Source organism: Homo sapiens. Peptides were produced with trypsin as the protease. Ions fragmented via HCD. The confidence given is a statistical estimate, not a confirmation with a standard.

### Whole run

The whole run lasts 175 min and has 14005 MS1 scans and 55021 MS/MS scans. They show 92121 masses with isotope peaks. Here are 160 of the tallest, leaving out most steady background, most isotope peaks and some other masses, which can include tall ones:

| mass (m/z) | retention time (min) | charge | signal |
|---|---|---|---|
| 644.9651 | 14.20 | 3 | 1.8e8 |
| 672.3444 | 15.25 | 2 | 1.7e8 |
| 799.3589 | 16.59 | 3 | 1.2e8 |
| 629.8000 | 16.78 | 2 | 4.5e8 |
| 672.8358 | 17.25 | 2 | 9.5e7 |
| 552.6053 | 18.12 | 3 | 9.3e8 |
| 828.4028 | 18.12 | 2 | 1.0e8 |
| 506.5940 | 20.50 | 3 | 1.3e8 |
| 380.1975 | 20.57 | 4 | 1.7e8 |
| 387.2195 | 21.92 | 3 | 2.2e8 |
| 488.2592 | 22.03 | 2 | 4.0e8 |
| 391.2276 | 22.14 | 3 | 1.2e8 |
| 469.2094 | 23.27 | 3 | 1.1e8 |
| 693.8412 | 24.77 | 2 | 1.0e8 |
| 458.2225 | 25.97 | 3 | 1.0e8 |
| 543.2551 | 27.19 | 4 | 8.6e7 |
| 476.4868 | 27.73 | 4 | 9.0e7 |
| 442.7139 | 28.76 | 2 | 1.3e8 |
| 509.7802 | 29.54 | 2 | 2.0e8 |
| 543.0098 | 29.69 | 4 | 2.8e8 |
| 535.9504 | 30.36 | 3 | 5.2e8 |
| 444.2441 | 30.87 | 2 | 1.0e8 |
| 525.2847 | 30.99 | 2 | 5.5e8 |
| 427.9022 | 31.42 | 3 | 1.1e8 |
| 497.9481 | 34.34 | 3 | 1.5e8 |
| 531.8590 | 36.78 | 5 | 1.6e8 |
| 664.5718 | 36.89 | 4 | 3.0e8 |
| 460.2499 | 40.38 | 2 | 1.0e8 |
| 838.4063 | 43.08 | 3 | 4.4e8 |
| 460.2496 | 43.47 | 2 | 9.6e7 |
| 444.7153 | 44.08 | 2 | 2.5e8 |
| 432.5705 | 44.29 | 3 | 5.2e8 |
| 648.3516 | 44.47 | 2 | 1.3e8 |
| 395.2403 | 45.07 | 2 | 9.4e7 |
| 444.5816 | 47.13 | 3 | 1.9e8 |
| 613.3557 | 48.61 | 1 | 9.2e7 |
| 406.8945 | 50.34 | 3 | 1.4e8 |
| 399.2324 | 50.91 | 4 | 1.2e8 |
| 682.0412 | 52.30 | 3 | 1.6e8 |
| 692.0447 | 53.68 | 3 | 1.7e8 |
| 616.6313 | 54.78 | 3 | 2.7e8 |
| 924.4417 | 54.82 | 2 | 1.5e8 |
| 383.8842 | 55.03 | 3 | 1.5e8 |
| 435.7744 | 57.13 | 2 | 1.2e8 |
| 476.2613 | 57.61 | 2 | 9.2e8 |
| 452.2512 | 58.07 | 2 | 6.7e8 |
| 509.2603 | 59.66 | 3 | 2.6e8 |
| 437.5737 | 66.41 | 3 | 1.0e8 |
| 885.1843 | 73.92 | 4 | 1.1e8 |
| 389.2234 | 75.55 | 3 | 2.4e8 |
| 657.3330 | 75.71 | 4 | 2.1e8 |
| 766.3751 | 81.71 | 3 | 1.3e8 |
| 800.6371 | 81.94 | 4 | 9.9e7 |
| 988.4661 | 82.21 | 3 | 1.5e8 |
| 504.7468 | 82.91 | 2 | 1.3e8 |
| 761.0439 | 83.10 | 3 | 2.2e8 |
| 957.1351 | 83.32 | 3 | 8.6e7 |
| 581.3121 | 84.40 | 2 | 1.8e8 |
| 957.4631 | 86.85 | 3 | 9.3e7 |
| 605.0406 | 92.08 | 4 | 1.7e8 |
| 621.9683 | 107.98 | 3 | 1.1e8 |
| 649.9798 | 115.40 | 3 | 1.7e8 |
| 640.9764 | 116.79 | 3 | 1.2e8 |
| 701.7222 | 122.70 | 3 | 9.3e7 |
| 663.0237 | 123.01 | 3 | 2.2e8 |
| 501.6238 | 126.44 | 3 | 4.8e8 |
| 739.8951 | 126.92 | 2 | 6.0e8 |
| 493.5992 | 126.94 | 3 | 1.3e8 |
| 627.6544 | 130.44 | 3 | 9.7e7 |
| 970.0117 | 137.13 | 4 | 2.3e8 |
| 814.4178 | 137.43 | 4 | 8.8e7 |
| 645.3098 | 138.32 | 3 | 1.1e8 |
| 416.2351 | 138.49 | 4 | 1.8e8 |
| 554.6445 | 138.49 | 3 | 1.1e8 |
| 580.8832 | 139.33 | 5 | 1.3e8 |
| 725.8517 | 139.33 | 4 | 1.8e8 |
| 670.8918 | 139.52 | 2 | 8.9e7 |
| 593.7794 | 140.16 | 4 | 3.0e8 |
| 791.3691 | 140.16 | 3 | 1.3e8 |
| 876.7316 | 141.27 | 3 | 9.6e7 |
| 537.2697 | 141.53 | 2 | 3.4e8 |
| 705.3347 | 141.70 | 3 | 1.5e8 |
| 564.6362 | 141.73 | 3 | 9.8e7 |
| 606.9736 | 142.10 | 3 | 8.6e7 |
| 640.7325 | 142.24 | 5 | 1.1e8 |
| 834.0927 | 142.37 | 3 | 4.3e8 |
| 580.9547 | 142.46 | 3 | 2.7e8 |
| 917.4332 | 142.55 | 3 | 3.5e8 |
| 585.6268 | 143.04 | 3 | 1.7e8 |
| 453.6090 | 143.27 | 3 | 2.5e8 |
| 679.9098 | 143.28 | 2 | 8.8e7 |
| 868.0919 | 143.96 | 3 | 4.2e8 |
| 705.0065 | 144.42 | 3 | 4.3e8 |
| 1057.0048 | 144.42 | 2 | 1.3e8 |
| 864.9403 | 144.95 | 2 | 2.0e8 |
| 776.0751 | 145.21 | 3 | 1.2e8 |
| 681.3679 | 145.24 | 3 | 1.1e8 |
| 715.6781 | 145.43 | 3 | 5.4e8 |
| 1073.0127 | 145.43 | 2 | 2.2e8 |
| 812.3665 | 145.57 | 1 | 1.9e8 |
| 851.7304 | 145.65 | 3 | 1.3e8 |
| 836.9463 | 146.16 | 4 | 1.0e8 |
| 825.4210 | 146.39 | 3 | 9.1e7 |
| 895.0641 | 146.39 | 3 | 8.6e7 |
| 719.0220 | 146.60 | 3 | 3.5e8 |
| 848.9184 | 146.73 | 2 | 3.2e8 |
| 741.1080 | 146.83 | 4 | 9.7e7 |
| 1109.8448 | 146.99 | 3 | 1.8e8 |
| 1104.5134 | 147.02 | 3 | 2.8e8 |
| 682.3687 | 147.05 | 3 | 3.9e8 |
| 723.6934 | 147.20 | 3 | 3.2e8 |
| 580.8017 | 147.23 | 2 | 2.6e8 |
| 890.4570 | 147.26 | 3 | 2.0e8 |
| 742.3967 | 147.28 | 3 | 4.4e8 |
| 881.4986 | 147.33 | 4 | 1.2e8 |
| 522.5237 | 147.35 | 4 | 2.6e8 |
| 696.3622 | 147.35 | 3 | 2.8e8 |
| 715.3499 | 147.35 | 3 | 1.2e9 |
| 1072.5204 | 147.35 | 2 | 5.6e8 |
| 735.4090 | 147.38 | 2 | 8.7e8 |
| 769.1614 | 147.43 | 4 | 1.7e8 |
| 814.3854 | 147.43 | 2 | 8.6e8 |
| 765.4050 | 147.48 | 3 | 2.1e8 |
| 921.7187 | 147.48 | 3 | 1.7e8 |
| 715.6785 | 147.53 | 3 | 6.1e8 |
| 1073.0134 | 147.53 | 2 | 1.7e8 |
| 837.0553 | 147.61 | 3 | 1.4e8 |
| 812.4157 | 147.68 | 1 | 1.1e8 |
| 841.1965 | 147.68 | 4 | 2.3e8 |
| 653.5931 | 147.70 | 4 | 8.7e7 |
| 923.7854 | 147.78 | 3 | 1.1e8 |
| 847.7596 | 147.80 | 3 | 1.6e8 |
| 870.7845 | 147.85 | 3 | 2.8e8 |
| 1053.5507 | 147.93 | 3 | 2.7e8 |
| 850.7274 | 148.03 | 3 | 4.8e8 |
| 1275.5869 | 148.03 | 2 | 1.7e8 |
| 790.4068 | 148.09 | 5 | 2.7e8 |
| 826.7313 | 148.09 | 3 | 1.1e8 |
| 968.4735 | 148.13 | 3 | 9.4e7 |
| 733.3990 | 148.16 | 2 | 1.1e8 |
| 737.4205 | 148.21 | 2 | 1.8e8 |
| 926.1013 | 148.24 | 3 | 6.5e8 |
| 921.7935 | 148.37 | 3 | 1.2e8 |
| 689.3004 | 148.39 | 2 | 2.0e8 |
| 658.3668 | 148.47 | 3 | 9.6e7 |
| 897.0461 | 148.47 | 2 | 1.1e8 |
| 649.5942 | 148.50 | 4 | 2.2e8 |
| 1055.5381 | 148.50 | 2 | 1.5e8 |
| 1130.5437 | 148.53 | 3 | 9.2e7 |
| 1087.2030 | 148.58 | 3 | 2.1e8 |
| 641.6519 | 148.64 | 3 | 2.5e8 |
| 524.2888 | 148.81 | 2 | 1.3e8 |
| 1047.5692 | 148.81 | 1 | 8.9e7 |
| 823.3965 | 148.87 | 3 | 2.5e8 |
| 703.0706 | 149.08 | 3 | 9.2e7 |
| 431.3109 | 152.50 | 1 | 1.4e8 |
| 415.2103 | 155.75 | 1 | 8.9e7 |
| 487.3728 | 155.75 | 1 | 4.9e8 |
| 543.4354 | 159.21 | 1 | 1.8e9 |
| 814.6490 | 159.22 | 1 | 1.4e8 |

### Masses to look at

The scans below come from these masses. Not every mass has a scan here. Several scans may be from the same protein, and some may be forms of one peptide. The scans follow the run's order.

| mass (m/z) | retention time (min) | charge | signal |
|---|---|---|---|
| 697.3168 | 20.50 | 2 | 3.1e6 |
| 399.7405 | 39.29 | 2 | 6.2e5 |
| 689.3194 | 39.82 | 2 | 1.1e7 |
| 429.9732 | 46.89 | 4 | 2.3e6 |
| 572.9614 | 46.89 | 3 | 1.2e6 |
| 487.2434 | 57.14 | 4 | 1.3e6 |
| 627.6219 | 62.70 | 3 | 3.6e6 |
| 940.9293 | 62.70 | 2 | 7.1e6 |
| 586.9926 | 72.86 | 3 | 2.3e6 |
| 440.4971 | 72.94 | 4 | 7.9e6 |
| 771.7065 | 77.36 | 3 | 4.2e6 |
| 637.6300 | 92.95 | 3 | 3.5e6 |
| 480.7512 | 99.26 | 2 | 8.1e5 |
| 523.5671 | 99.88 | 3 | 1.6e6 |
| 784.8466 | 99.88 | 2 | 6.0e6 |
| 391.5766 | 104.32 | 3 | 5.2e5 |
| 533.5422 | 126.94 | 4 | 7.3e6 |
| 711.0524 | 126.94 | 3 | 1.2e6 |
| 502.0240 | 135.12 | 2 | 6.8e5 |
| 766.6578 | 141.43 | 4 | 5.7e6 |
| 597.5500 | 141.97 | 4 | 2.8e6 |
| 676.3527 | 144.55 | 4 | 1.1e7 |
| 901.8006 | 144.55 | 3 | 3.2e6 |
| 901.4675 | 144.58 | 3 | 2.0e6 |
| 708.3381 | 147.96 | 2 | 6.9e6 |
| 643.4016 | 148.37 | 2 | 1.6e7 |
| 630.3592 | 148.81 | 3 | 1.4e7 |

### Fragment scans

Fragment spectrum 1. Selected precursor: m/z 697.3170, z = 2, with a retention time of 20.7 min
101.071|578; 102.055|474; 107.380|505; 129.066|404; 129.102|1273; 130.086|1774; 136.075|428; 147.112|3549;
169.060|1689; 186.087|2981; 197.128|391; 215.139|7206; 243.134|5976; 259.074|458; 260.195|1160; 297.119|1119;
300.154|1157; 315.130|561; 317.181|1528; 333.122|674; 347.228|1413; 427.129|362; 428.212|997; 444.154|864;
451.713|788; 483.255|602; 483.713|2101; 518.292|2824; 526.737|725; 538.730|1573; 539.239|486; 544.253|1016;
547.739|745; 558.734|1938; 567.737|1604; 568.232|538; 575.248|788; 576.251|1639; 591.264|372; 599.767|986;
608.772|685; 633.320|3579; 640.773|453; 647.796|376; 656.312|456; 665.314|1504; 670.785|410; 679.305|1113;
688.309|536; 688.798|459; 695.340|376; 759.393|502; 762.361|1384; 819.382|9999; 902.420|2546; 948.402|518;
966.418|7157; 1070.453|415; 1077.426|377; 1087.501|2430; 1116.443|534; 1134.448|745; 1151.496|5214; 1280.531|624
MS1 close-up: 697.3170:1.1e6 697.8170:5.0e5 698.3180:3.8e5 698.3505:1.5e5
Sequence: LEGQM(+15.99)GEDGNSIK
Estimated confidence: very strong
From: Neural cell adhesion molecule 1 (NCAM1, P13591)
Peak assignments: 101.071 (imm Q), 102.055 (imm E), 129.102 (y1-H2O), 130.086 (y1-NH3), 147.112 (y1), 186.087 (internal GQ), 215.139 (a2), 243.134 (b2), 260.195 (y2), 297.119 (internal EGQ-H2O), 300.154 (b3), 315.130 (internal EGQ), 333.122 (internal GQM(+15.99)), 347.228 (y3), 428.212 (b4), 451.713 (y9-CH4SO 2+), 483.713 (y9 2+), 518.292 (y5), 544.253 (y11-CH4SO 2+), 547.739 (y10 2+), 567.737 (y11-NH3 2+), 575.248 (b5), 576.251 (y11 2+), 608.772 (y12-CH4SO 2+), 633.320 (y6), 640.773 (y12 2+), 665.314 (p-CH4SO 2+), 688.309 (p-H2O 2+), 688.798 (p-NH3 2+), 762.361 (y7), 819.382 (y8), 902.420 (y9-CH4SO), 948.402 (y9-H2O), 966.418 (y9), 1087.501 (y11-CH4SO), 1151.496 (y11), 1280.531 (y12)

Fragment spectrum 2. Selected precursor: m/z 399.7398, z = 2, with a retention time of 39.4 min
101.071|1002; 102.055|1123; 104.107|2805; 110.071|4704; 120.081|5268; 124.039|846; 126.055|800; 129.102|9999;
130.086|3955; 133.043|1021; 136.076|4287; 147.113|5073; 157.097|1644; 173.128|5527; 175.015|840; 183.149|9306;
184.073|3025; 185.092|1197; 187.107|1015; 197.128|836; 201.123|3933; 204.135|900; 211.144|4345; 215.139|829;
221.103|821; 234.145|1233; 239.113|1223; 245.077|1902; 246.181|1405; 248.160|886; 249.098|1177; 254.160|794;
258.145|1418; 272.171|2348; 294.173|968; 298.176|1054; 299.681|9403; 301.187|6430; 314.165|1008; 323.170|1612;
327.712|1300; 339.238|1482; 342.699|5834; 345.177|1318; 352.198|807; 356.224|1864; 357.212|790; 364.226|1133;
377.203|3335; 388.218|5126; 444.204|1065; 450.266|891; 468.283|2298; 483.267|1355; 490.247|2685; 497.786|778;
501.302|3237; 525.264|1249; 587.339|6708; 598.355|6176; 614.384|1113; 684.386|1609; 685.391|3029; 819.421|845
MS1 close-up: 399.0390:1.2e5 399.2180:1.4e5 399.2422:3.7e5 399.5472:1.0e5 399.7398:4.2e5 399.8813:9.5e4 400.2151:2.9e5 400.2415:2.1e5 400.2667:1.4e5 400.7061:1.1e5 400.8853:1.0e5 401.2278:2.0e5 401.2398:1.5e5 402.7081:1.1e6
Sequence: LSPLGPSK
Estimated confidence: very strong
From: GRB2-associated and regulator of MAPK protein 2 (GAREM2, Q75VX8)
Peak assignments: 129.102 (y1-H2O), 130.086 (y1-NH3), 147.113 (y1), 173.128 (a2), 201.123 (b2), 234.145 (y2), 298.176 (b3), 299.681 (y6 2+), 388.218 (y4), 450.266 (b5-H2O), 468.283 (b5), 501.302 (y5), 598.355 (y6), 685.391 (y7)

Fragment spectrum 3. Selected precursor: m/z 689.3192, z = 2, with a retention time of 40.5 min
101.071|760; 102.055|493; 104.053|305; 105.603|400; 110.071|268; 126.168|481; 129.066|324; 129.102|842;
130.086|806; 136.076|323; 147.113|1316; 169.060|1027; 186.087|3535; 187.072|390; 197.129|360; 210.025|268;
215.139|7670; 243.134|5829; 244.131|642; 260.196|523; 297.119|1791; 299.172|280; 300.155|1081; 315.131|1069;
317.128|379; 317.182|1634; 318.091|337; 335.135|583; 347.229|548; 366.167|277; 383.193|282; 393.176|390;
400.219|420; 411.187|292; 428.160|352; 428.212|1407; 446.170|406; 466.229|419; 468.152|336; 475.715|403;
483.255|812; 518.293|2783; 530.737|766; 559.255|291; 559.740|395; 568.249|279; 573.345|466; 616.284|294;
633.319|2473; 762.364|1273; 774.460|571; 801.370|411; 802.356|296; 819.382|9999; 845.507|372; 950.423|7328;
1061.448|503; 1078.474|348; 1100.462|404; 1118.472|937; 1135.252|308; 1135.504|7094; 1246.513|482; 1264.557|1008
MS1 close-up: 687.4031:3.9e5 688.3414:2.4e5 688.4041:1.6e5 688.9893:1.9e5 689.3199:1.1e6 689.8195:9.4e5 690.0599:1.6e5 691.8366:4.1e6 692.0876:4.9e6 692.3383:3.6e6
Against scan 1, this peptide measures about 16.00 Da lighter. Shared peaks include scan 1's b4, y1, y2, y3, y5, y6, y7 and y8. Shifted by that mass, divided by the ion's charge: scan 1's b5 to 559.255, y9 to 950.423, y9 2+ to 475.715, y11 to 1135.504, y11 2+ to 568.249.
Sequence: LEGQMGEDGNSIK
Estimated confidence: very strong
From: Neural cell adhesion molecule 1 (NCAM1, P13591)
Peak assignments: 101.071 (imm Q), 102.055 (imm E), 104.053 (imm M), 129.102 (y1-H2O), 130.086 (y1-NH3), 147.113 (y1), 169.060 (internal EG-H2O), 186.087 (internal GQ), 187.072 (internal EG), 215.139 (a2), 243.134 (b2), 260.196 (y2), 297.119 (internal EGQ-H2O), 300.155 (b3), 315.131 (internal EGQ), 317.128 (internal GQM), 347.229 (y3), 400.219 (a4), 411.187 (b4-NH3), 428.212 (b4), 446.170 (internal EGQM), 475.715 (y9 2+), 518.293 (y5), 530.737 (y10-H2O 2+), 559.255 (b5), 559.740 (y11-NH3 2+), 568.249 (y11 2+), 633.319 (y6), 762.364 (y7), 801.370 (y8-H2O), 802.356 (y8-NH3), 819.382 (y8), 950.423 (y9), 1061.448 (y10-NH3), 1078.474 (y10), 1118.472 (y11-NH3), 1135.504 (y11), 1264.557 (y12)

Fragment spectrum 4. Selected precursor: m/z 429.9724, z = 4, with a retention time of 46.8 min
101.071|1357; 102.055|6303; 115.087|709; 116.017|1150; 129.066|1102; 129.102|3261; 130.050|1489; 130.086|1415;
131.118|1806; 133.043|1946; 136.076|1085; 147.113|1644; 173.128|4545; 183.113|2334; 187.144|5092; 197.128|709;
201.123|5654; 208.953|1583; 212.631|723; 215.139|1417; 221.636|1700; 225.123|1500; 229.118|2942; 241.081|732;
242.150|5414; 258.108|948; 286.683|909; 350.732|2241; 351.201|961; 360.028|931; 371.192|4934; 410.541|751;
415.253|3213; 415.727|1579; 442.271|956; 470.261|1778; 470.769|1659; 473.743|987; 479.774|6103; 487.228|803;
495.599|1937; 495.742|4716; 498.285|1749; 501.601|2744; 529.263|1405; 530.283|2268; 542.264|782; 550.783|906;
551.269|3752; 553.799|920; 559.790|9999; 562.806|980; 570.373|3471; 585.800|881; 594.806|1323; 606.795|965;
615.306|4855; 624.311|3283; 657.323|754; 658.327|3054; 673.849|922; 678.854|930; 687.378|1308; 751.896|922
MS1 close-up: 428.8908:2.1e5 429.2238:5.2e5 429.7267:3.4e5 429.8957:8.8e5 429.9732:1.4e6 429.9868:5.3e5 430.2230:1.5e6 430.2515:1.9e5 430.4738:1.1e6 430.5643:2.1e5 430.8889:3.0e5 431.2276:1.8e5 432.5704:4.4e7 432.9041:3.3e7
Sequence: LQEVEC(+57.02)EEQRLRK
Estimated confidence: very strong
From: Sorting nexin-1 (SNX1, Q13596)
Peak assignments: 101.071 (imm Q), 102.055 (imm E), 129.102 (y1-H2O), 130.086 (y1-NH3), 133.043 (imm C(cam)), 147.113 (y1), 225.123 (b2-NH3), 242.150 (b2), 350.732 (y5 2+), 371.192 (b3), 415.253 (y6 2+), 470.261 (b4), 470.769 (y7-H2O 2+), 479.774 (y7 2+), 550.783 (y8-H2O 2+), 559.790 (y8 2+), 615.306 (y9-H2O 2+), 624.311 (y9 2+), 673.849 (y10 2+)

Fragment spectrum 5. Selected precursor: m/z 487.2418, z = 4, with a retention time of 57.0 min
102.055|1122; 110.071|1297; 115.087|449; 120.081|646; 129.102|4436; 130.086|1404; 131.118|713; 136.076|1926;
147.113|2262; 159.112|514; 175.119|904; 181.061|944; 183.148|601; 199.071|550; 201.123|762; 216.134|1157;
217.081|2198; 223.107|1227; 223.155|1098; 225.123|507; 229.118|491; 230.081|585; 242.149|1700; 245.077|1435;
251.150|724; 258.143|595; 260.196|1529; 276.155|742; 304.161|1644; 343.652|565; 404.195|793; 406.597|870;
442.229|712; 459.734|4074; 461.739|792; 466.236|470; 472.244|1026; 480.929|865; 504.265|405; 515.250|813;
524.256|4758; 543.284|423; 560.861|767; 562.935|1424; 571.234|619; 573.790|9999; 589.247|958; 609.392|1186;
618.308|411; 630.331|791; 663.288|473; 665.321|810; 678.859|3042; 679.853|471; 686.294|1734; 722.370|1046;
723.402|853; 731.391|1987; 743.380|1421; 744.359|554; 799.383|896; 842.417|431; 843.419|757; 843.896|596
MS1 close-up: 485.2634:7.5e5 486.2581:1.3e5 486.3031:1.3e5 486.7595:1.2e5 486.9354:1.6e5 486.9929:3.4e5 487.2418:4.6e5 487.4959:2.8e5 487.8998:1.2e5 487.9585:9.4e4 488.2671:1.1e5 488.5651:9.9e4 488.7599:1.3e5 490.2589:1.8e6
Sequence: DESKEPIVEVRTEEER picked at isotope +1
Estimated confidence: very strong
From: Neural cell adhesion molecule 1 (NCAM1, P13591)
Peak assignments: 102.055 (imm E), 175.119 (y1), 201.123 (internal VE-CO), 216.134 (internal SK), 217.081 (a2), 229.118 (internal VE), 245.077 (b2), 258.143 (internal KE), 304.161 (y2), 343.652 (b6 2+), 442.229 (internal SKEP), 459.734 (y7 2+), 515.250 (y8-H2O 2+), 524.256 (y8 2+), 571.234 (b5-H2O), 573.790 (y9 2+), 589.247 (b5), 630.331 (y10 2+), 663.288 (y5), 678.859 (y11 2+), 686.294 (b6), 743.380 (y12 2+), 799.383 (b7)

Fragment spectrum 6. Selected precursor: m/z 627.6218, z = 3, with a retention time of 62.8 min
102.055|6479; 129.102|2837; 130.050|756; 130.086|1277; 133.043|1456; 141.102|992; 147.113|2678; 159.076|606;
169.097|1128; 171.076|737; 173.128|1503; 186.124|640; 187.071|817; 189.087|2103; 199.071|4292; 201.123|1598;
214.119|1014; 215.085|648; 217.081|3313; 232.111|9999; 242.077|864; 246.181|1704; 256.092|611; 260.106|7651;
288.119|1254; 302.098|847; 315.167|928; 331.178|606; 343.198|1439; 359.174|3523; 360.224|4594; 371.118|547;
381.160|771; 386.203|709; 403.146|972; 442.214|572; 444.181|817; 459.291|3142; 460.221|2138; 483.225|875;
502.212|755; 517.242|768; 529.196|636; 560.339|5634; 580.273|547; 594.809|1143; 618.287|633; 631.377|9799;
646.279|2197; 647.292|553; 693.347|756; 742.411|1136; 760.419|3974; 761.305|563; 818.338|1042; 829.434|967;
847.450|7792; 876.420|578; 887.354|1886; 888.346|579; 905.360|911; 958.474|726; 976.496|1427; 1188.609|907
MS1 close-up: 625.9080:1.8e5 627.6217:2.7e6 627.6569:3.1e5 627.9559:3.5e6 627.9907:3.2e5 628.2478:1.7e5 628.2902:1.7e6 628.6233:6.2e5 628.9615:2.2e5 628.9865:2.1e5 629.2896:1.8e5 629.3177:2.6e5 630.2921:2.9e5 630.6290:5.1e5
Sequence: C(+57.02)VVTGEDGSESEATVNVK
Estimated confidence: very strong
From: Neural cell adhesion molecule 1 (NCAM1, P13591)
Peak assignments: 102.055 (imm E), 129.102 (y1-H2O), 130.086 (y1-NH3), 133.043 (a1), 147.113 (y1), 159.076 (internal TG), 173.128 (internal VT-CO), 186.124 (internal VN-CO), 187.071 (internal GE), 189.087 (internal SE-CO), 199.071 (internal SE-H2O), 201.123 (internal VT), 214.119 (internal VN), 217.081 (internal SE), 232.111 (a2), 246.181 (y2), 260.106 (b2), 288.119 (internal TGE), 302.098 (internal GED), 315.167 (internal TVN), 331.178 (a3), 343.198 (y3-NH3), 359.174 (b3), 360.224 (y3), 386.203 (internal ATVN), 403.146 (internal TGED), 442.214 (b4-H2O), 459.291 (y4), 460.221 (b4), 517.242 (b5), 560.339 (y5), 618.287 (y12 2+), 631.377 (y6), 646.279 (b6), 742.411 (y7-H2O), 760.419 (y7), 761.305 (b7), 818.338 (b8), 829.434 (y8-H2O), 847.450 (y8), 887.354 (b9-H2O), 905.360 (b9), 958.474 (y9-H2O), 976.496 (y9)

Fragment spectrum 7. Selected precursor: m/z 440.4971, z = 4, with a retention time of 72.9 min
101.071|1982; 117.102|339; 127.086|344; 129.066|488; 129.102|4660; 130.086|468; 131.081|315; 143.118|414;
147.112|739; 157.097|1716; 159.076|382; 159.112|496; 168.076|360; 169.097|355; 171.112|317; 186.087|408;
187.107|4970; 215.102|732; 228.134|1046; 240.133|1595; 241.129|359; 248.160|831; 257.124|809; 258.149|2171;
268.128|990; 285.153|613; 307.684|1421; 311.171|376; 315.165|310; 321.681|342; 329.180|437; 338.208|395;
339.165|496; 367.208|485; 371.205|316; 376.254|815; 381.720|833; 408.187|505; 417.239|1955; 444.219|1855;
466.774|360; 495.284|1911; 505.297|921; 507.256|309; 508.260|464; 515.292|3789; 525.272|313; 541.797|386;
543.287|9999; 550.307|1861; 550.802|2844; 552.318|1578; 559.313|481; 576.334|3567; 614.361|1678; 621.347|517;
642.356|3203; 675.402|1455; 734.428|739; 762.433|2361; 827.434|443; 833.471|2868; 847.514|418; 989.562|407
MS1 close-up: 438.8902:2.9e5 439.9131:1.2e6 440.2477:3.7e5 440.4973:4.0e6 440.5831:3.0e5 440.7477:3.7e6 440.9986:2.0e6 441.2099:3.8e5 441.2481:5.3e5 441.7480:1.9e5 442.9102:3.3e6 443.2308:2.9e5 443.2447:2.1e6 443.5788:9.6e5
Sequence: TREGVVQGVASVAEKTK
Estimated confidence: very strong
From: Beta-synuclein (SNCB, Q16143)
Peak assignments: 101.071 (imm Q), 129.102 (y1-H2O), 130.086 (y1-NH3), 131.081 (internal AS-CO), 143.118 (internal VA-CO), 147.112 (y1), 157.097 (internal GV), 159.076 (internal AS), 159.112 (internal SV-CO), 169.097 (internal SV-H2O), 171.112 (internal VA), 186.087 (internal QG), 187.107 (internal SV), 228.134 (internal VQ), 241.129 (b2-NH3), 248.160 (y2), 285.153 (internal VQG), 311.171 (internal AEK-H2O), 315.165 (internal GVAS), 321.681 (b6 2+), 329.180 (internal AEK), 338.208 (y6 2+), 376.254 (y3), 381.720 (y7 2+), 417.239 (y8 2+), 444.219 (b4), 466.774 (y9 2+), 495.284 (y10 2+), 505.297 (y4), 515.292 (a5), 525.272 (b5-H2O), 543.287 (b5), 550.307 (y11-H2O 2+), 550.802 (y11-NH3 2+), 559.313 (y11 2+), 576.334 (y5), 614.361 (a6), 642.356 (b6), 675.402 (y6), 762.433 (y7), 827.434 (b8), 833.471 (y8), 989.562 (y10)
Another precursor seems to contribute: DVGAQILLHSHK/3 at m/z 439.91, with 215.102 (b2), 371.205 (y3), 508.260 (y4), 621.347 (y5), 734.428 (y6), 847.514 (y7)

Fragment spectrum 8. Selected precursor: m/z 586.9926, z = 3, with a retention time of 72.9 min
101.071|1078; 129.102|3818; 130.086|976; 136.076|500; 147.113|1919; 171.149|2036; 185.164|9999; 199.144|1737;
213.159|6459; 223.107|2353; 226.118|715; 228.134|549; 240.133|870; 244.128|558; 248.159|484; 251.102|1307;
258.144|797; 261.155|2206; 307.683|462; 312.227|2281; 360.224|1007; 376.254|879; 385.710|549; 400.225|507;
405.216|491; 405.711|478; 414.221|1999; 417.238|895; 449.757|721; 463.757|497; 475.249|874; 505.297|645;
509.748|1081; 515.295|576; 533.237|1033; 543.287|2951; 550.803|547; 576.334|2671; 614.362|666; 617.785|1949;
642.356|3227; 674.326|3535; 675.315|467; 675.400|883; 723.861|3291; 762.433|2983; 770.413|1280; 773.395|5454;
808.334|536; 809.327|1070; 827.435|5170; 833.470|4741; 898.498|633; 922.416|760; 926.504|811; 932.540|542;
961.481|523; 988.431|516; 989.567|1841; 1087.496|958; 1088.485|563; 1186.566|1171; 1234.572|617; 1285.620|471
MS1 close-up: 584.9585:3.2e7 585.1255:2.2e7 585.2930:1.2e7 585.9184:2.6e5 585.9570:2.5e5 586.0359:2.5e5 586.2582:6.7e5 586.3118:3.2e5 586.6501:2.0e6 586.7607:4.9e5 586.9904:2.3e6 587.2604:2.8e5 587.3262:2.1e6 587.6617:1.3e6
Same neutral mass as scan 7, at another charge and at about the same time. Shared peaks include scan 7's y3, y4, y5, y6, y7, y8, y8 2+ and y10.
Sequence: TREGVVQGVASVAEKTK
Estimated confidence: very strong
From: Beta-synuclein (SNCB, Q16143)
Peak assignments: 101.071 (imm Q), 129.102 (y1-H2O), 130.086 (y1-NH3), 147.113 (y1), 228.134 (internal GVA), 240.133 (internal VAS-H2O), 248.159 (y2), 258.144 (internal VAS), 376.254 (y3), 385.710 (b7 2+), 405.216 (b8-H2O 2+), 405.711 (b8-NH3 2+), 414.221 (b8 2+), 417.238 (y8 2+), 463.757 (b9 2+), 505.297 (y4), 515.295 (a5), 543.287 (b5), 550.803 (y11-NH3 2+), 576.334 (y5), 614.362 (a6), 642.356 (b6), 675.400 (y6), 762.433 (y7), 770.413 (b7), 827.435 (b8), 833.470 (y8), 926.504 (b9), 932.540 (y9), 989.567 (y10)

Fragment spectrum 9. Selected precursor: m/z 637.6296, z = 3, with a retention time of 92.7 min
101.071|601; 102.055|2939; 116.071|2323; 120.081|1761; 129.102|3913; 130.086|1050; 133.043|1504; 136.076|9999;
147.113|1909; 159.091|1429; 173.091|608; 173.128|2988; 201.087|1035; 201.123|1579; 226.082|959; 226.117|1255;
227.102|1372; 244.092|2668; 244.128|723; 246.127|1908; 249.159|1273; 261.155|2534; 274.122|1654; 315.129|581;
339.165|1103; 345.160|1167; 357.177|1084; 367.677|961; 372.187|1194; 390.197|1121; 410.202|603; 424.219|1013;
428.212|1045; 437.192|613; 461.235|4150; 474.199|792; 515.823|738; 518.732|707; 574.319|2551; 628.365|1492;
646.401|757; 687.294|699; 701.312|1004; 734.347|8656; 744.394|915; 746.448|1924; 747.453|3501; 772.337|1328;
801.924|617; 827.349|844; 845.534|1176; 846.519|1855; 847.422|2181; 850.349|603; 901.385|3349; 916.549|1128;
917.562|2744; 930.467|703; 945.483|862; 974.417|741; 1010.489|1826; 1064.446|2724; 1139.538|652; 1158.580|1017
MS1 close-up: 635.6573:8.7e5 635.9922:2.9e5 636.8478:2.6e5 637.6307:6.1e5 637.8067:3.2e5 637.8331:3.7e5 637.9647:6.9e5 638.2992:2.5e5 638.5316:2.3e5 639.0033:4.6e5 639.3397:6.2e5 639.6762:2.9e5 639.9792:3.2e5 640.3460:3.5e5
Sequence: VDKNDEAEYIC(+57.02)IAENK
Estimated confidence: very strong
From: Neural cell adhesion molecule 1 (NCAM1, P13591)
Peak assignments: 102.055 (imm E), 129.102 (y1-H2O), 130.086 (y1-NH3), 133.043 (imm C(cam)), 136.076 (imm Y), 147.113 (y1), 173.091 (internal EA-CO), 201.087 (internal EA), 226.082 (internal EN-H2O), 244.092 (internal EN), 244.128 (y2-NH3), 246.127 (internal IC(+57.02)-CO), 261.155 (y2), 274.122 (internal IC(+57.02)), 315.129 (internal AEN), 345.160 (internal C(+57.02)IA), 367.677 (y6 2+), 372.187 (y3-H2O), 390.197 (y3), 424.219 (y7 2+), 428.212 (internal IAEN), 461.235 (y4), 474.199 (internal C(+57.02)IAE), 574.319 (y5), 701.312 (b6), 734.347 (y6), 772.337 (b7), 847.422 (y7), 901.385 (b8), 1010.489 (y8), 1064.446 (b9), 1139.538 (y9)

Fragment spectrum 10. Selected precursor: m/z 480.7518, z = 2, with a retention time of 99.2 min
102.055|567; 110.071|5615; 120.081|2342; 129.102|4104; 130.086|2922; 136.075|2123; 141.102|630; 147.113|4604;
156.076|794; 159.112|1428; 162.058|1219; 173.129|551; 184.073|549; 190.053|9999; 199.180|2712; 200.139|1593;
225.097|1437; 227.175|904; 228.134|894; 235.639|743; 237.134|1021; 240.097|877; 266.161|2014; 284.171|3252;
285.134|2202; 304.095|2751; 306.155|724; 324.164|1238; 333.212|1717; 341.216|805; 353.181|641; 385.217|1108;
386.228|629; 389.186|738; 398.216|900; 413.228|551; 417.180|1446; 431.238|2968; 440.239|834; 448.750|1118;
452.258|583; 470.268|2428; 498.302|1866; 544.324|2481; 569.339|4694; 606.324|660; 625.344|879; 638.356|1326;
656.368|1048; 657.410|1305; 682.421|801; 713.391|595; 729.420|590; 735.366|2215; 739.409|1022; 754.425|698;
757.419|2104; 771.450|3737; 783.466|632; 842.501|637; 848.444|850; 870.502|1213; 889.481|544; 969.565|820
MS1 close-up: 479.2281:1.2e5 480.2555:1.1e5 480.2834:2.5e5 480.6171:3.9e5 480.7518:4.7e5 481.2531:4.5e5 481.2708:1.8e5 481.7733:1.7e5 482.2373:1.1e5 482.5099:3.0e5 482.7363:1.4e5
Sequence: (+42.01)-M(+15.99)NLIFHK
Estimated confidence: very strong
From: Isoform 6 of Disks large-associated protein 1 (DLGAP1, O14490-6) (or a close relative)
Peak assignments: 110.071 (imm H), 120.081 (imm F), 129.102 (y1-H2O), 130.086 (y1-NH3), 147.113 (y1), 162.058 (a1), 190.053 (b1), 199.180 (internal LI-CO), 200.139 (internal NL-CO), 227.175 (internal LI), 228.134 (internal NL), 240.097 (b2-CH4SO), 266.161 (y2-H2O), 284.171 (y2), 285.134 (internal FH), 304.095 (b2), 341.216 (internal NLI), 353.181 (b3-CH4SO), 386.228 (y6 2+), 389.186 (a3), 398.216 (internal IFH), 413.228 (y3-H2O), 417.180 (b3), 431.238 (y3), 448.750 (p-CH4SO 2+), 544.324 (y4), 657.410 (y5), 754.425 (y6-NH3), 771.450 (y6)
Another precursor seems to contribute: DRLLASTLVHSVK/3 at m/z 480.28, with 333.212 (y3), 385.217 (b3), 470.268 (y4), 498.302 (b4), 569.339 (b5), 656.368 (b6), 682.421 (y6), 757.419 (b7), 783.466 (y7), 870.502 (b8), 969.565 (b9)

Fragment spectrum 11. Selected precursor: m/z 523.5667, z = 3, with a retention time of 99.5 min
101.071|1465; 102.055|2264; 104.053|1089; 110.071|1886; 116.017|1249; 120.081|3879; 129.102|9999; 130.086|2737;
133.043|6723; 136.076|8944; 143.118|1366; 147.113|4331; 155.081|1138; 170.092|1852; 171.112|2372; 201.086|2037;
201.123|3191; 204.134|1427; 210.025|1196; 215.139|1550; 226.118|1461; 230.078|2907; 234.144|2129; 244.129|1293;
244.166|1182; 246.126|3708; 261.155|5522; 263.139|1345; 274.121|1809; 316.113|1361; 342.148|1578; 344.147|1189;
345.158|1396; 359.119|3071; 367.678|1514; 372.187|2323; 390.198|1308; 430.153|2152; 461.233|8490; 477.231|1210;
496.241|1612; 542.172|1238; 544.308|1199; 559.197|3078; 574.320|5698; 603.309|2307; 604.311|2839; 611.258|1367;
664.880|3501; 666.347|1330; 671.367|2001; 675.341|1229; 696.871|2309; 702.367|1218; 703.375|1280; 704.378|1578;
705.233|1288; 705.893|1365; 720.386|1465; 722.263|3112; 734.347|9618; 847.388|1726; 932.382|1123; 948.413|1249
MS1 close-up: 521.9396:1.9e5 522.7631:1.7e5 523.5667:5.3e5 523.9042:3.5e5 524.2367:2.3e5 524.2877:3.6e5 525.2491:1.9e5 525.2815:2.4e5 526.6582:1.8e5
Compared with scan 9, the neutral mass is about 342.19 Da lighter. Recurring here: that scan's y1, y2, y3, y4, y5, y6 and y6 2+. Shifted by that mass: scan 9's b6 to 359.119 (b3 here), b7 to 430.153 (b4 here), b8 to 559.197 (b5 here), b9 to 722.263 (b6 here).
Sequence: NDEAEYIC(+57.02)IAENK
Estimated confidence: very strong
From: Neural cell adhesion molecule 1 (NCAM1, P13591)
Peak assignments: 102.055 (imm E), 129.102 (y1-H2O), 130.086 (y1-NH3), 133.043 (imm C(cam)), 136.076 (imm Y), 147.113 (y1), 201.086 (internal EA), 230.078 (b2), 244.129 (y2-NH3), 246.126 (internal IC(+57.02)-CO), 261.155 (y2), 274.121 (internal IC(+57.02)), 316.113 (internal DEA), 345.158 (internal C(+57.02)IA), 359.119 (b3), 367.678 (y6 2+), 372.187 (y3-H2O), 390.198 (y3), 430.153 (b4), 461.233 (y4), 477.231 (internal AEYI), 542.172 (b5-NH3), 559.197 (b5), 574.320 (y5), 705.233 (b6-NH3), 722.263 (b6), 734.347 (y6)

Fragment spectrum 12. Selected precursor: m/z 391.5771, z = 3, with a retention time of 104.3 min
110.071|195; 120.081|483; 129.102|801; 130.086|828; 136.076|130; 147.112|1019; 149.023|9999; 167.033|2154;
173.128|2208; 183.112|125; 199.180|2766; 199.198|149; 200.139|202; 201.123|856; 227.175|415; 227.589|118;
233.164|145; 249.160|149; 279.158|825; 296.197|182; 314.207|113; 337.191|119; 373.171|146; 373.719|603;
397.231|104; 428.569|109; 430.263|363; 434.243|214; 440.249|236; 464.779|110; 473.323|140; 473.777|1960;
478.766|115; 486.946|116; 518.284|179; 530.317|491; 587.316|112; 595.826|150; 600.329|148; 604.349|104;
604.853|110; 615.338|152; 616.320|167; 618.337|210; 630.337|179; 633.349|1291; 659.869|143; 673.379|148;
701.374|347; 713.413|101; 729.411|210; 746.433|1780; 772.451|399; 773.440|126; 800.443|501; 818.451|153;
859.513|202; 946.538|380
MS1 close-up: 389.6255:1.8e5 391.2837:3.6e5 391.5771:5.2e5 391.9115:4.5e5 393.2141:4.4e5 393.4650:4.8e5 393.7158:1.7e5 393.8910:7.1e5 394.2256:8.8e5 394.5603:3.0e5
Sequence: LISLIC(+57.02)RAVK
Estimated confidence: very strong
From: Podocalyxin (PODXL, O00592)
Peak assignments: 129.102 (y1-H2O), 130.086 (y1-NH3), 147.112 (y1), 199.180 (a2), 227.175 (b2), 296.197 (b3-H2O), 314.207 (b3), 373.719 (y6 2+), 430.263 (y7 2+), 464.779 (y8-H2O 2+), 473.323 (y4), 473.777 (y8 2+), 530.317 (y9 2+), 616.320 (y5-NH3), 633.349 (y5), 729.411 (y6-NH3), 746.433 (y6), 859.513 (y7), 946.538 (y8)

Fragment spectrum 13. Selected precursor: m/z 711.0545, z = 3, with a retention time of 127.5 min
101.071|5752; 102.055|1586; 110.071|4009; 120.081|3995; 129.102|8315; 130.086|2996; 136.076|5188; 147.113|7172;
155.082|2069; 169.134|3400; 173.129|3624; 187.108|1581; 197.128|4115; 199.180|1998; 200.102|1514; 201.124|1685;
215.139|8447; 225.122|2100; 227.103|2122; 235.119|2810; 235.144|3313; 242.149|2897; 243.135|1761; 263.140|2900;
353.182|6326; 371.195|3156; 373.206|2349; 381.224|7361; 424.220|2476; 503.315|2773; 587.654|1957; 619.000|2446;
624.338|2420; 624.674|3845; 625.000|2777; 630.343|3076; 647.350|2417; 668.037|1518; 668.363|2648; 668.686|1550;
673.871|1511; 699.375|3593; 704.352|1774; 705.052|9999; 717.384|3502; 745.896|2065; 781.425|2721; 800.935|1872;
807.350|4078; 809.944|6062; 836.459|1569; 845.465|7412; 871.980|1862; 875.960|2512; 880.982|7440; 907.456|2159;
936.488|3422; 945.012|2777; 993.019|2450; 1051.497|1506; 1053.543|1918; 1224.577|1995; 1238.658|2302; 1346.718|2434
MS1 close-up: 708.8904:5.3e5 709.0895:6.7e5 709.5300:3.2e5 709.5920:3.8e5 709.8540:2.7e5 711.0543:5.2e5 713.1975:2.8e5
Sequence: ELQAAGKSPEDLERLLPHK
Estimated confidence: very strong
From: Glucose-6-phosphate isomerase (GPI, P06744)
Peak assignments: 101.071 (imm Q), 102.055 (a1), 110.071 (imm H), 129.102 (y1-H2O), 130.086 (y1-NH3), 147.113 (y1), 200.102 (internal QA), 215.139 (a2), 225.122 (b2-H2O), 227.103 (internal PE), 235.119 (internal PH), 242.149 (internal LQ), 243.135 (b2), 353.182 (b3-H2O), 371.195 (b3), 381.224 (y3), 424.220 (b4-H2O), 503.315 (y8 2+), 587.654 (y16 3+), 630.343 (y17 3+), 668.037 (y18 3+), 673.871 (y11 2+), 705.052 (p-H2O 3+), 717.384 (y12 2+), 781.425 (y13 2+), 800.935 (y14-H2O 2+), 809.944 (y14 2+), 836.459 (y15-H2O 2+), 845.465 (y15 2+), 871.980 (y16-H2O 2+), 875.960 (b16 2+), 880.982 (y16 2+), 936.488 (y17-NH3 2+), 945.012 (y17 2+), 993.019 (b18 2+), 1346.718 (y11)

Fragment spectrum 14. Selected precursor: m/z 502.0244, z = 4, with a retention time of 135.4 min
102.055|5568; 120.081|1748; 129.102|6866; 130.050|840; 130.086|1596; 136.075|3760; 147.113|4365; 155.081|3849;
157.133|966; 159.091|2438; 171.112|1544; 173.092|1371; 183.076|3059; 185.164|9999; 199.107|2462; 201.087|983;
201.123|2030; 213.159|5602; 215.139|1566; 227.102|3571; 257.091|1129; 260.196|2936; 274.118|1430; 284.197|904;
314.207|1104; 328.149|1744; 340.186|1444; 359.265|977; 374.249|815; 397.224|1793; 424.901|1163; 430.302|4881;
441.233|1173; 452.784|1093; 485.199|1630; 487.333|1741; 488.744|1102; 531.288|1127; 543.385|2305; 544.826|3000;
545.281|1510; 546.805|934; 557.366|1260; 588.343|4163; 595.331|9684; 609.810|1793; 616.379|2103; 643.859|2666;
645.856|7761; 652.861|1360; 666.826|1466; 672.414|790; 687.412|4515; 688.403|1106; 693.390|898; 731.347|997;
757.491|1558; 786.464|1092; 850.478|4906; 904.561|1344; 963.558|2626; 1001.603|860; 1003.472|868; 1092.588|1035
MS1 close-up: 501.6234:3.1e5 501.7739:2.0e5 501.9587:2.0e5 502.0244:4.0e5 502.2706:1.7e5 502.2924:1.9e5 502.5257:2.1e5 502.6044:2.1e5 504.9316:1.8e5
Sequence: KSPAFRDSSLENEIAVLK picked at isotope +1
Estimated confidence: very strong
From: Calcium/calmodulin-dependent protein kinase type 1G (CAMK1G, Q96NX5)
Peak assignments: 102.055 (imm E), 120.081 (imm F), 129.102 (y1-H2O), 130.086 (y1-NH3), 147.113 (y1), 199.107 (b2-NH3), 260.196 (y2), 359.265 (y3), 430.302 (y4), 488.744 (b9 2+), 531.288 (b5), 543.385 (y5), 545.281 (b10 2+), 609.810 (b11 2+), 666.826 (b12 2+), 731.347 (b13 2+), 786.464 (y7)

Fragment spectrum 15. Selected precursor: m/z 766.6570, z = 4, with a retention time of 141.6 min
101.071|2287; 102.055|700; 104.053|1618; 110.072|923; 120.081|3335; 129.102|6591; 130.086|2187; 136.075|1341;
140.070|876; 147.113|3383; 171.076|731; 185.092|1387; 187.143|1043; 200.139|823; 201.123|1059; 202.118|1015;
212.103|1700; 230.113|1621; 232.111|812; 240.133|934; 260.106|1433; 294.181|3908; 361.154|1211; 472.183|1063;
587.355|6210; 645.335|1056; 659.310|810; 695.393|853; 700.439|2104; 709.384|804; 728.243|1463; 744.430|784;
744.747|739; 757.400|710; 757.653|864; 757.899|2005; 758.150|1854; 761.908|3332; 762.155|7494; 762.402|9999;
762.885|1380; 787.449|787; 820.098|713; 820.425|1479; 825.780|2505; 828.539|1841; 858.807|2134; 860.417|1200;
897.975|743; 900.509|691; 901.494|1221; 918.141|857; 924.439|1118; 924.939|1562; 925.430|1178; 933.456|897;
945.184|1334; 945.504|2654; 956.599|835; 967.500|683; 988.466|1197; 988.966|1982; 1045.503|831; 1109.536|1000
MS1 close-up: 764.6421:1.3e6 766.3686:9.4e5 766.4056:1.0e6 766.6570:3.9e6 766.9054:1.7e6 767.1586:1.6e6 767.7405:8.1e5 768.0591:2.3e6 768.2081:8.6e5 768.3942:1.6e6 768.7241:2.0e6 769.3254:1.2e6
Sequence: QTMQVDEHARPQTTLEQLQKLPPVFK picked at isotope +1
Estimated confidence: very strong
From: 3-ketoacyl-CoA thiolase, mitochondrial (ACAA2, P42765)
Peak assignments: 101.071 (a1), 102.055 (imm E), 104.053 (imm M), 110.072 (imm H), 120.081 (imm F), 129.102 (y1-H2O), 130.086 (y1-NH3), 147.113 (y1), 202.118 (a2), 212.103 (b2-H2O), 230.113 (b2), 232.111 (internal MQ-CO), 260.106 (internal MQ), 294.181 (y2), 361.154 (b3), 472.183 (b4-NH3), 587.355 (y5), 700.439 (y6), 744.430 (y19 3+), 761.908 (p-H2O 4+), 762.155 (p-NH3 4+), 762.402 (p-NH3 4+ isotope), 787.449 (y20 3+), 825.780 (y21 3+), 828.539 (y7), 858.807 (y22 3+), 860.417 (b15-NH3 2+), 901.494 (y23 3+), 924.439 (b16-H2O 2+), 924.939 (b16-NH3 2+), 933.456 (b16 2+), 945.184 (y24 3+), 956.599 (y8), 988.466 (b17-H2O 2+), 988.966 (b17-NH3 2+), 1045.503 (b18-NH3 2+), 1109.536 (b19-NH3 2+)

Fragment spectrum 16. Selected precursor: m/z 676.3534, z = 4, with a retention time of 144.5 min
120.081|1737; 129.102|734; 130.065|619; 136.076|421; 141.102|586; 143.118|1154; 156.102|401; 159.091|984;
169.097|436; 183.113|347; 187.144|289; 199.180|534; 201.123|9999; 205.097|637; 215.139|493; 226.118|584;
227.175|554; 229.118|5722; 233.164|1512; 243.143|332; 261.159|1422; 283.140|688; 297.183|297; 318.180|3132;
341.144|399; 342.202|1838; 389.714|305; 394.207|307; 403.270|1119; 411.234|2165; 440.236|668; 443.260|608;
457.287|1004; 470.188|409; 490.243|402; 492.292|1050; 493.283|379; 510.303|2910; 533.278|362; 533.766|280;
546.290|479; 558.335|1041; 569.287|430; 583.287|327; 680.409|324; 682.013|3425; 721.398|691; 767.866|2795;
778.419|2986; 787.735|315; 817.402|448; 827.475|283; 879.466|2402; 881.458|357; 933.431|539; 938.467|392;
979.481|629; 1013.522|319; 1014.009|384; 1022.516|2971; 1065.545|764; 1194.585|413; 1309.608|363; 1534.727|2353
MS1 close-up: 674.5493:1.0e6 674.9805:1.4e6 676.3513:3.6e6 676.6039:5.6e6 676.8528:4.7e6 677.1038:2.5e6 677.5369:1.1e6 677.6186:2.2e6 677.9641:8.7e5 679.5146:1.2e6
Sequence: DILFGIPANKVPQDEWTGYTPRGK
Estimated confidence: very strong
From: Isoform 6 of Disks large-associated protein 1 (DLGAP1, O14490-6) (or a close relative)
Peak assignments: 120.081 (imm F), 129.102 (y1-H2O), 136.076 (imm Y), 141.102 (internal PA-CO), 159.091 (imm W), 169.097 (internal PA), 199.180 (internal IL-CO), 201.123 (a2), 205.097 (internal FG), 226.118 (internal PQ), 227.175 (internal IL), 229.118 (b2), 233.164 (internal LF-CO), 243.143 (internal NK), 261.159 (internal LF), 283.140 (internal PAN), 318.180 (internal LFG), 341.144 (internal PQD), 342.202 (b3), 389.714 (y7 2+), 411.234 (internal PANK), 440.236 (y8 2+), 457.287 (y4), 470.188 (internal PQDE), 510.303 (internal PANKV), 533.278 (y9 2+), 546.290 (b5), 558.335 (y5), 682.013 (y18 3+), 721.398 (y6), 767.866 (y13 2+), 778.419 (y7), 787.735 (y21 3+), 817.402 (y14 2+), 879.466 (y8), 938.467 (y16 2+), 1014.009 (y18-NH3 2+), 1022.516 (y18 2+), 1065.545 (y9), 1194.585 (y10), 1309.608 (y11), 1534.727 (y13)

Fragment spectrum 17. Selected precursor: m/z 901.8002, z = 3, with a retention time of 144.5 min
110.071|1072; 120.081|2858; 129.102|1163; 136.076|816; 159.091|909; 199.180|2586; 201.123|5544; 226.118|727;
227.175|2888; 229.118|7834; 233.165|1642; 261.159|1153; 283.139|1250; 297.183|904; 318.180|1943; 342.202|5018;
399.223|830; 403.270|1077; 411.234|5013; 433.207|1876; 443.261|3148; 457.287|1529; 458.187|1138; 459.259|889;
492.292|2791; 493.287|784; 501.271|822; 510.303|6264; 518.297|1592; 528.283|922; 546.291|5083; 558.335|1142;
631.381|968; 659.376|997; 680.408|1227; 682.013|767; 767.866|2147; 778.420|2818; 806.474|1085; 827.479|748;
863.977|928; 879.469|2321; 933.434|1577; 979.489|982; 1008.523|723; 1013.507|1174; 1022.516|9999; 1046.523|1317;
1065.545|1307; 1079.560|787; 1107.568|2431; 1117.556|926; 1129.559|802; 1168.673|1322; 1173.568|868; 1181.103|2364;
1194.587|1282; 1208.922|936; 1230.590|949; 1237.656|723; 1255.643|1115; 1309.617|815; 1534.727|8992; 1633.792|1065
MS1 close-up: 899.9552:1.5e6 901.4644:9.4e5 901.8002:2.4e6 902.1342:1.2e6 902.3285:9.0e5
Sequence: DILFGIPANKVPQDEWTGYTPRGK picked at isotope +1
Estimated confidence: very strong
From: Isoform 6 of Disks large-associated protein 1 (DLGAP1, O14490-6) (or a close relative)
Peak assignments: 120.081 (imm F), 129.102 (y1-H2O), 136.076 (imm Y), 159.091 (imm W), 199.180 (internal IL-CO), 201.123 (a2), 226.118 (internal PQ), 227.175 (internal IL), 229.118 (b2), 233.165 (internal LF-CO), 261.159 (internal LF), 283.139 (internal PAN), 318.180 (internal LFG), 342.202 (b3), 411.234 (internal PANK), 457.287 (y4), 510.303 (internal PANKV), 518.297 (a5), 528.283 (b5-H2O), 546.291 (b5), 558.335 (y5), 631.381 (a6), 659.376 (b6), 767.866 (y13 2+), 778.420 (y7), 879.469 (y8), 1013.507 (y18-H2O 2+), 1022.516 (y18 2+), 1065.545 (y9), 1107.568 (y20 2+), 1168.673 (b11), 1181.103 (y21 2+), 1194.587 (y10), 1309.617 (y11), 1534.727 (y13), 1633.792 (y14)

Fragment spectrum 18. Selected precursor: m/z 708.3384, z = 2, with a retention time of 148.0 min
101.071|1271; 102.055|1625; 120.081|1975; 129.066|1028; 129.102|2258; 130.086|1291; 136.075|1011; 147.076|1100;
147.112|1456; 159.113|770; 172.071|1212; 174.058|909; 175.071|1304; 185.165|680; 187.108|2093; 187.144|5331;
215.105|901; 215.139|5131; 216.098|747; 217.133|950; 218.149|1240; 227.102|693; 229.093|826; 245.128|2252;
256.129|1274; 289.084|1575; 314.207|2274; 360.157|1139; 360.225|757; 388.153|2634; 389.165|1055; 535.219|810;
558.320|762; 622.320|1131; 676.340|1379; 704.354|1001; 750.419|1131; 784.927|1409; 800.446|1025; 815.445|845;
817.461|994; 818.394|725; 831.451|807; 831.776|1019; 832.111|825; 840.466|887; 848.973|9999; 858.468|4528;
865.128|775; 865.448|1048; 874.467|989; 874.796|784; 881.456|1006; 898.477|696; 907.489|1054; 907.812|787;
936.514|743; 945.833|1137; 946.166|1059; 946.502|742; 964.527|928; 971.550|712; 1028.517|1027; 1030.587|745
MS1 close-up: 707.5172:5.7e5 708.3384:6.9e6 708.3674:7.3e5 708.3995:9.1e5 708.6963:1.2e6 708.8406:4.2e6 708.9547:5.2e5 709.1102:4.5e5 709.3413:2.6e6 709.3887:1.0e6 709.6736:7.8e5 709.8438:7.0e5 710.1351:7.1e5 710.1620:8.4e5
Sequence: (+42.01)-MDVFMKGLSM(+15.99)AK
Estimated confidence: very strong
From: Beta-synuclein (SNCB, Q16143)
Peak assignments: 120.081 (imm F), 129.102 (y1-H2O), 130.086 (y1-NH3), 147.112 (y1), 174.058 (b1), 218.149 (y2), 289.084 (b2), 360.157 (a3), 388.153 (b3), 389.165 (b6-NH3 2+), 535.219 (b4), 558.320 (y6-CH4SO), 622.320 (y6), 676.340 (p-CH4SO 2+), 750.419 (y7), 817.461 (y8-CH4SO), 881.456 (y8), 964.527 (y9-CH4SO), 1028.517 (y9)

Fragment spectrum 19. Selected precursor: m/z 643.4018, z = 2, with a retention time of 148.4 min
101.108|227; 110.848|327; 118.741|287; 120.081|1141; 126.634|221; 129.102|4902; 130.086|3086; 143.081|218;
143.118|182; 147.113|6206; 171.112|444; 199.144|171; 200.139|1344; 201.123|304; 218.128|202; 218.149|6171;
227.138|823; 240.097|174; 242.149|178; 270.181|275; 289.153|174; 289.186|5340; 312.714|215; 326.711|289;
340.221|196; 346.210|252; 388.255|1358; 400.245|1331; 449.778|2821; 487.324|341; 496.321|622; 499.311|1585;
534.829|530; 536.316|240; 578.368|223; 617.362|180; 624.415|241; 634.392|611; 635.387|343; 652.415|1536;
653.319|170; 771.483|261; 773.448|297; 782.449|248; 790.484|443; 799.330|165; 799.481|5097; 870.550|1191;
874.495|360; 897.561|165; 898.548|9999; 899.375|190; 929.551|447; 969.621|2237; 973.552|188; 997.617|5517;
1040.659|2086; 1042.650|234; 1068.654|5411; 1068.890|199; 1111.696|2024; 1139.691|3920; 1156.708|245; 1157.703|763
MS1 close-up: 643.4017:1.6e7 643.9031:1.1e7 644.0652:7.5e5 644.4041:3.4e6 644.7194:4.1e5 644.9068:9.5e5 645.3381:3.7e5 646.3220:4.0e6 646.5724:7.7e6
Sequence: (+42.01)-ALLRGVFVVAAK
Estimated confidence: very strong
From: 3-ketoacyl-CoA thiolase, mitochondrial (ACAA2, P42765)
Peak assignments: 101.108 (imm K), 120.081 (imm F), 129.102 (y1-H2O), 130.086 (y1-NH3), 143.081 (internal AA), 143.118 (internal VA-CO), 147.113 (y1), 171.112 (internal VA), 199.144 (a2), 200.139 (y2-H2O), 201.123 (y2-NH3), 218.149 (y2), 227.138 (b2), 242.149 (internal VAA), 270.181 (internal VVA), 289.186 (y3), 326.711 (b6 2+), 340.221 (b3), 346.210 (internal VFV), 388.255 (y4), 400.245 (b7 2+), 449.778 (b8 2+), 487.324 (y5), 496.321 (b4), 499.311 (b9 2+), 534.829 (b10 2+), 536.316 (b5-NH3), 578.368 (y11-NH3 2+), 617.362 (y6-NH3), 624.415 (a6), 634.392 (y6), 635.387 (b6-NH3), 652.415 (b6), 771.483 (a7), 773.448 (y8-NH3), 782.449 (b7-NH3), 790.484 (y8), 799.481 (b7), 870.550 (a8), 898.548 (b8), 929.551 (y9-NH3), 969.621 (a9), 997.617 (b9), 1040.659 (a10), 1068.654 (b10), 1111.696 (a11), 1139.691 (b11)

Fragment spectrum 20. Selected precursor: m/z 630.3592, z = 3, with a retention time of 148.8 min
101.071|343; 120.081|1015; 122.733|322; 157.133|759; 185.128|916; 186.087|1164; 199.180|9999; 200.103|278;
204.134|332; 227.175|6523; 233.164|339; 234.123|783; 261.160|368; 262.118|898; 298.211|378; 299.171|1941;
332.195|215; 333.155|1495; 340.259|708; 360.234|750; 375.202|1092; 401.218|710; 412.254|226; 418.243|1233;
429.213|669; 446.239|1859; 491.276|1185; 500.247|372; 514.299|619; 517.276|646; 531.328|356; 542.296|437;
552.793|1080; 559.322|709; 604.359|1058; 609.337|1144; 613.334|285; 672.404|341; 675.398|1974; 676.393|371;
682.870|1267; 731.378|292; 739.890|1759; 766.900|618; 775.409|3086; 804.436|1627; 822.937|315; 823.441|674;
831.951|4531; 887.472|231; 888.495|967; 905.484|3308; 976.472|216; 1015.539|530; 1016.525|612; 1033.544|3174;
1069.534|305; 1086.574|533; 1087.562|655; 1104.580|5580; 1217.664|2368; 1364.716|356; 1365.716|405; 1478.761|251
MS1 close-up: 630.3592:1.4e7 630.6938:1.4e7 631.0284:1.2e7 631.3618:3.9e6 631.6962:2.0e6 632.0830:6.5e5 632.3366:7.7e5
Sequence: ILLANFLAQTEALMRGK
Estimated confidence: very strong
From: Glucose-6-phosphate isomerase (GPI, P06744)
Peak assignments: 101.071 (imm Q), 120.081 (imm F), 157.133 (internal LA-CO), 185.128 (internal LA), 186.087 (internal AN), 199.180 (a2), 200.103 (internal AQ), 204.134 (y2), 227.175 (b2), 233.164 (internal FL-CO), 234.123 (internal NF-CO), 261.160 (internal FL), 262.118 (internal NF), 298.211 (internal LLA), 299.171 (internal LAN), 332.195 (internal FLA), 333.155 (internal ANF), 340.259 (b3), 360.234 (y3), 375.202 (internal NFL), 412.254 (internal LLAN), 446.239 (internal LANF), 491.276 (y4), 517.276 (y9 2+), 552.793 (y10 2+), 604.359 (y5), 609.337 (y11 2+), 672.404 (b6), 675.398 (y6), 682.870 (y12 2+), 731.378 (y13-NH3 2+), 739.890 (y13 2+), 766.900 (y14-NH3 2+), 775.409 (y14 2+), 804.436 (y7), 823.441 (y15-NH3 2+), 831.951 (y15 2+), 887.472 (y8-H2O), 888.495 (y16 2+), 905.484 (y8), 1015.539 (y9-H2O), 1016.525 (y9-NH3), 1033.544 (y9), 1086.574 (y10-H2O), 1087.562 (y10-NH3), 1104.580 (y10), 1217.664 (y11), 1478.761 (y13)

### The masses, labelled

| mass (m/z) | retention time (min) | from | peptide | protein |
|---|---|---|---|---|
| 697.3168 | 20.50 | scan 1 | LEGQM(+15.99)GEDGNSIK | NCAM1 |
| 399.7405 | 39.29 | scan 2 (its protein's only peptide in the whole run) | LSPLGPSK | GAREM2 (rests on one peptide) |
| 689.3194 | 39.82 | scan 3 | LEGQMGEDGNSIK | NCAM1 |
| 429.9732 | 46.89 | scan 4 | LQEVEC(+57.02)EEQRLRK | SNX1 |
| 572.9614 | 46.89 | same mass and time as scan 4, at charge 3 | LQEVEC(+57.02)EEQRLRK | SNX1 |
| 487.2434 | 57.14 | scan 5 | DESKEPIVEVRTEEER picked at isotope +1 | NCAM1 |
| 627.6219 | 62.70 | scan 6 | C(+57.02)VVTGEDGSESEATVNVK | NCAM1 |
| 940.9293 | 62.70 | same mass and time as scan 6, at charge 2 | C(+57.02)VVTGEDGSESEATVNVK | NCAM1 |
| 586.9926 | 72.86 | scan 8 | TREGVVQGVASVAEKTK | SNCB |
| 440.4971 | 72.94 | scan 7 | TREGVVQGVASVAEKTK | SNCB |
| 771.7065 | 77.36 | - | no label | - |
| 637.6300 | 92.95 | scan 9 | VDKNDEAEYIC(+57.02)IAENK | NCAM1 |
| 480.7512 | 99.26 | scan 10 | (+42.01)-M(+15.99)NLIFHK | DLGAP1 (or a close relative) |
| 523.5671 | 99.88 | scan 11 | NDEAEYIC(+57.02)IAENK | NCAM1 |
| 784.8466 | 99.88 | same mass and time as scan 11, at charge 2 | NDEAEYIC(+57.02)IAENK | NCAM1 |
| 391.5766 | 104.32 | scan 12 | LISLIC(+57.02)RAVK | PODXL |
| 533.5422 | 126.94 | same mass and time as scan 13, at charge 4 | ELQAAGKSPEDLERLLPHK | GPI |
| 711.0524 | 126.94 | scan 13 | ELQAAGKSPEDLERLLPHK | GPI |
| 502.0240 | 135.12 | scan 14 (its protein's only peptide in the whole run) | KSPAFRDSSLENEIAVLK picked at isotope +1 | CAMK1G (rests on one peptide) |
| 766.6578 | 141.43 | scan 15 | QTMQVDEHARPQTTLEQLQKLPPVFK picked at isotope +1 | ACAA2 |
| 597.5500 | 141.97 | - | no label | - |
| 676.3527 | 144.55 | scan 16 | DILFGIPANKVPQDEWTGYTPRGK | DLGAP1 (or a close relative) |
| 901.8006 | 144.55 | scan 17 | DILFGIPANKVPQDEWTGYTPRGK picked at isotope +1 | DLGAP1 (or a close relative) |
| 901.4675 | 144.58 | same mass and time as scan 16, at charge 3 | DILFGIPANKVPQDEWTGYTPRGK | DLGAP1 (or a close relative) |
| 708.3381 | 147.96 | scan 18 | (+42.01)-MDVFMKGLSM(+15.99)AK | SNCB |
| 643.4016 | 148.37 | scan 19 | (+42.01)-ALLRGVFVVAAK | ACAA2 |
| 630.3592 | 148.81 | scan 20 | ILLANFLAQTEALMRGK | GPI |

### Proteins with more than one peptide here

- Scans 1, 3, 5, 6, 9 and 11: 5 peptides of Neural cell adhesion molecule 1 (NCAM1, P13591). These scans cover residues 96-113, 277-292, 617-629 and 782-797 of its 858 residues.
- Scans 7, 8 and 18: 2 peptides of Beta-synuclein (SNCB, Q16143). These scans cover residues 1-12 and 44-60 of its 134 residues.
- Scans 10, 16 and 17: 2 peptides of Isoform 6 of Disks large-associated protein 1 (DLGAP1, O14490-6). These scans cover residues 1-31 of its 685 residues. Each could also come from a close relative.
- Scans 13 and 20: 2 peptides of Glucose-6-phosphate isomerase (GPI, P06744). These scans cover residues 424-440 and 448-466 of its 558 residues.
- Scans 15 and 19: 2 peptides of 3-ketoacyl-CoA thiolase, mitochondrial (ACAA2, P42765). These scans cover residues 2-13 and 215-240 of its 397 residues.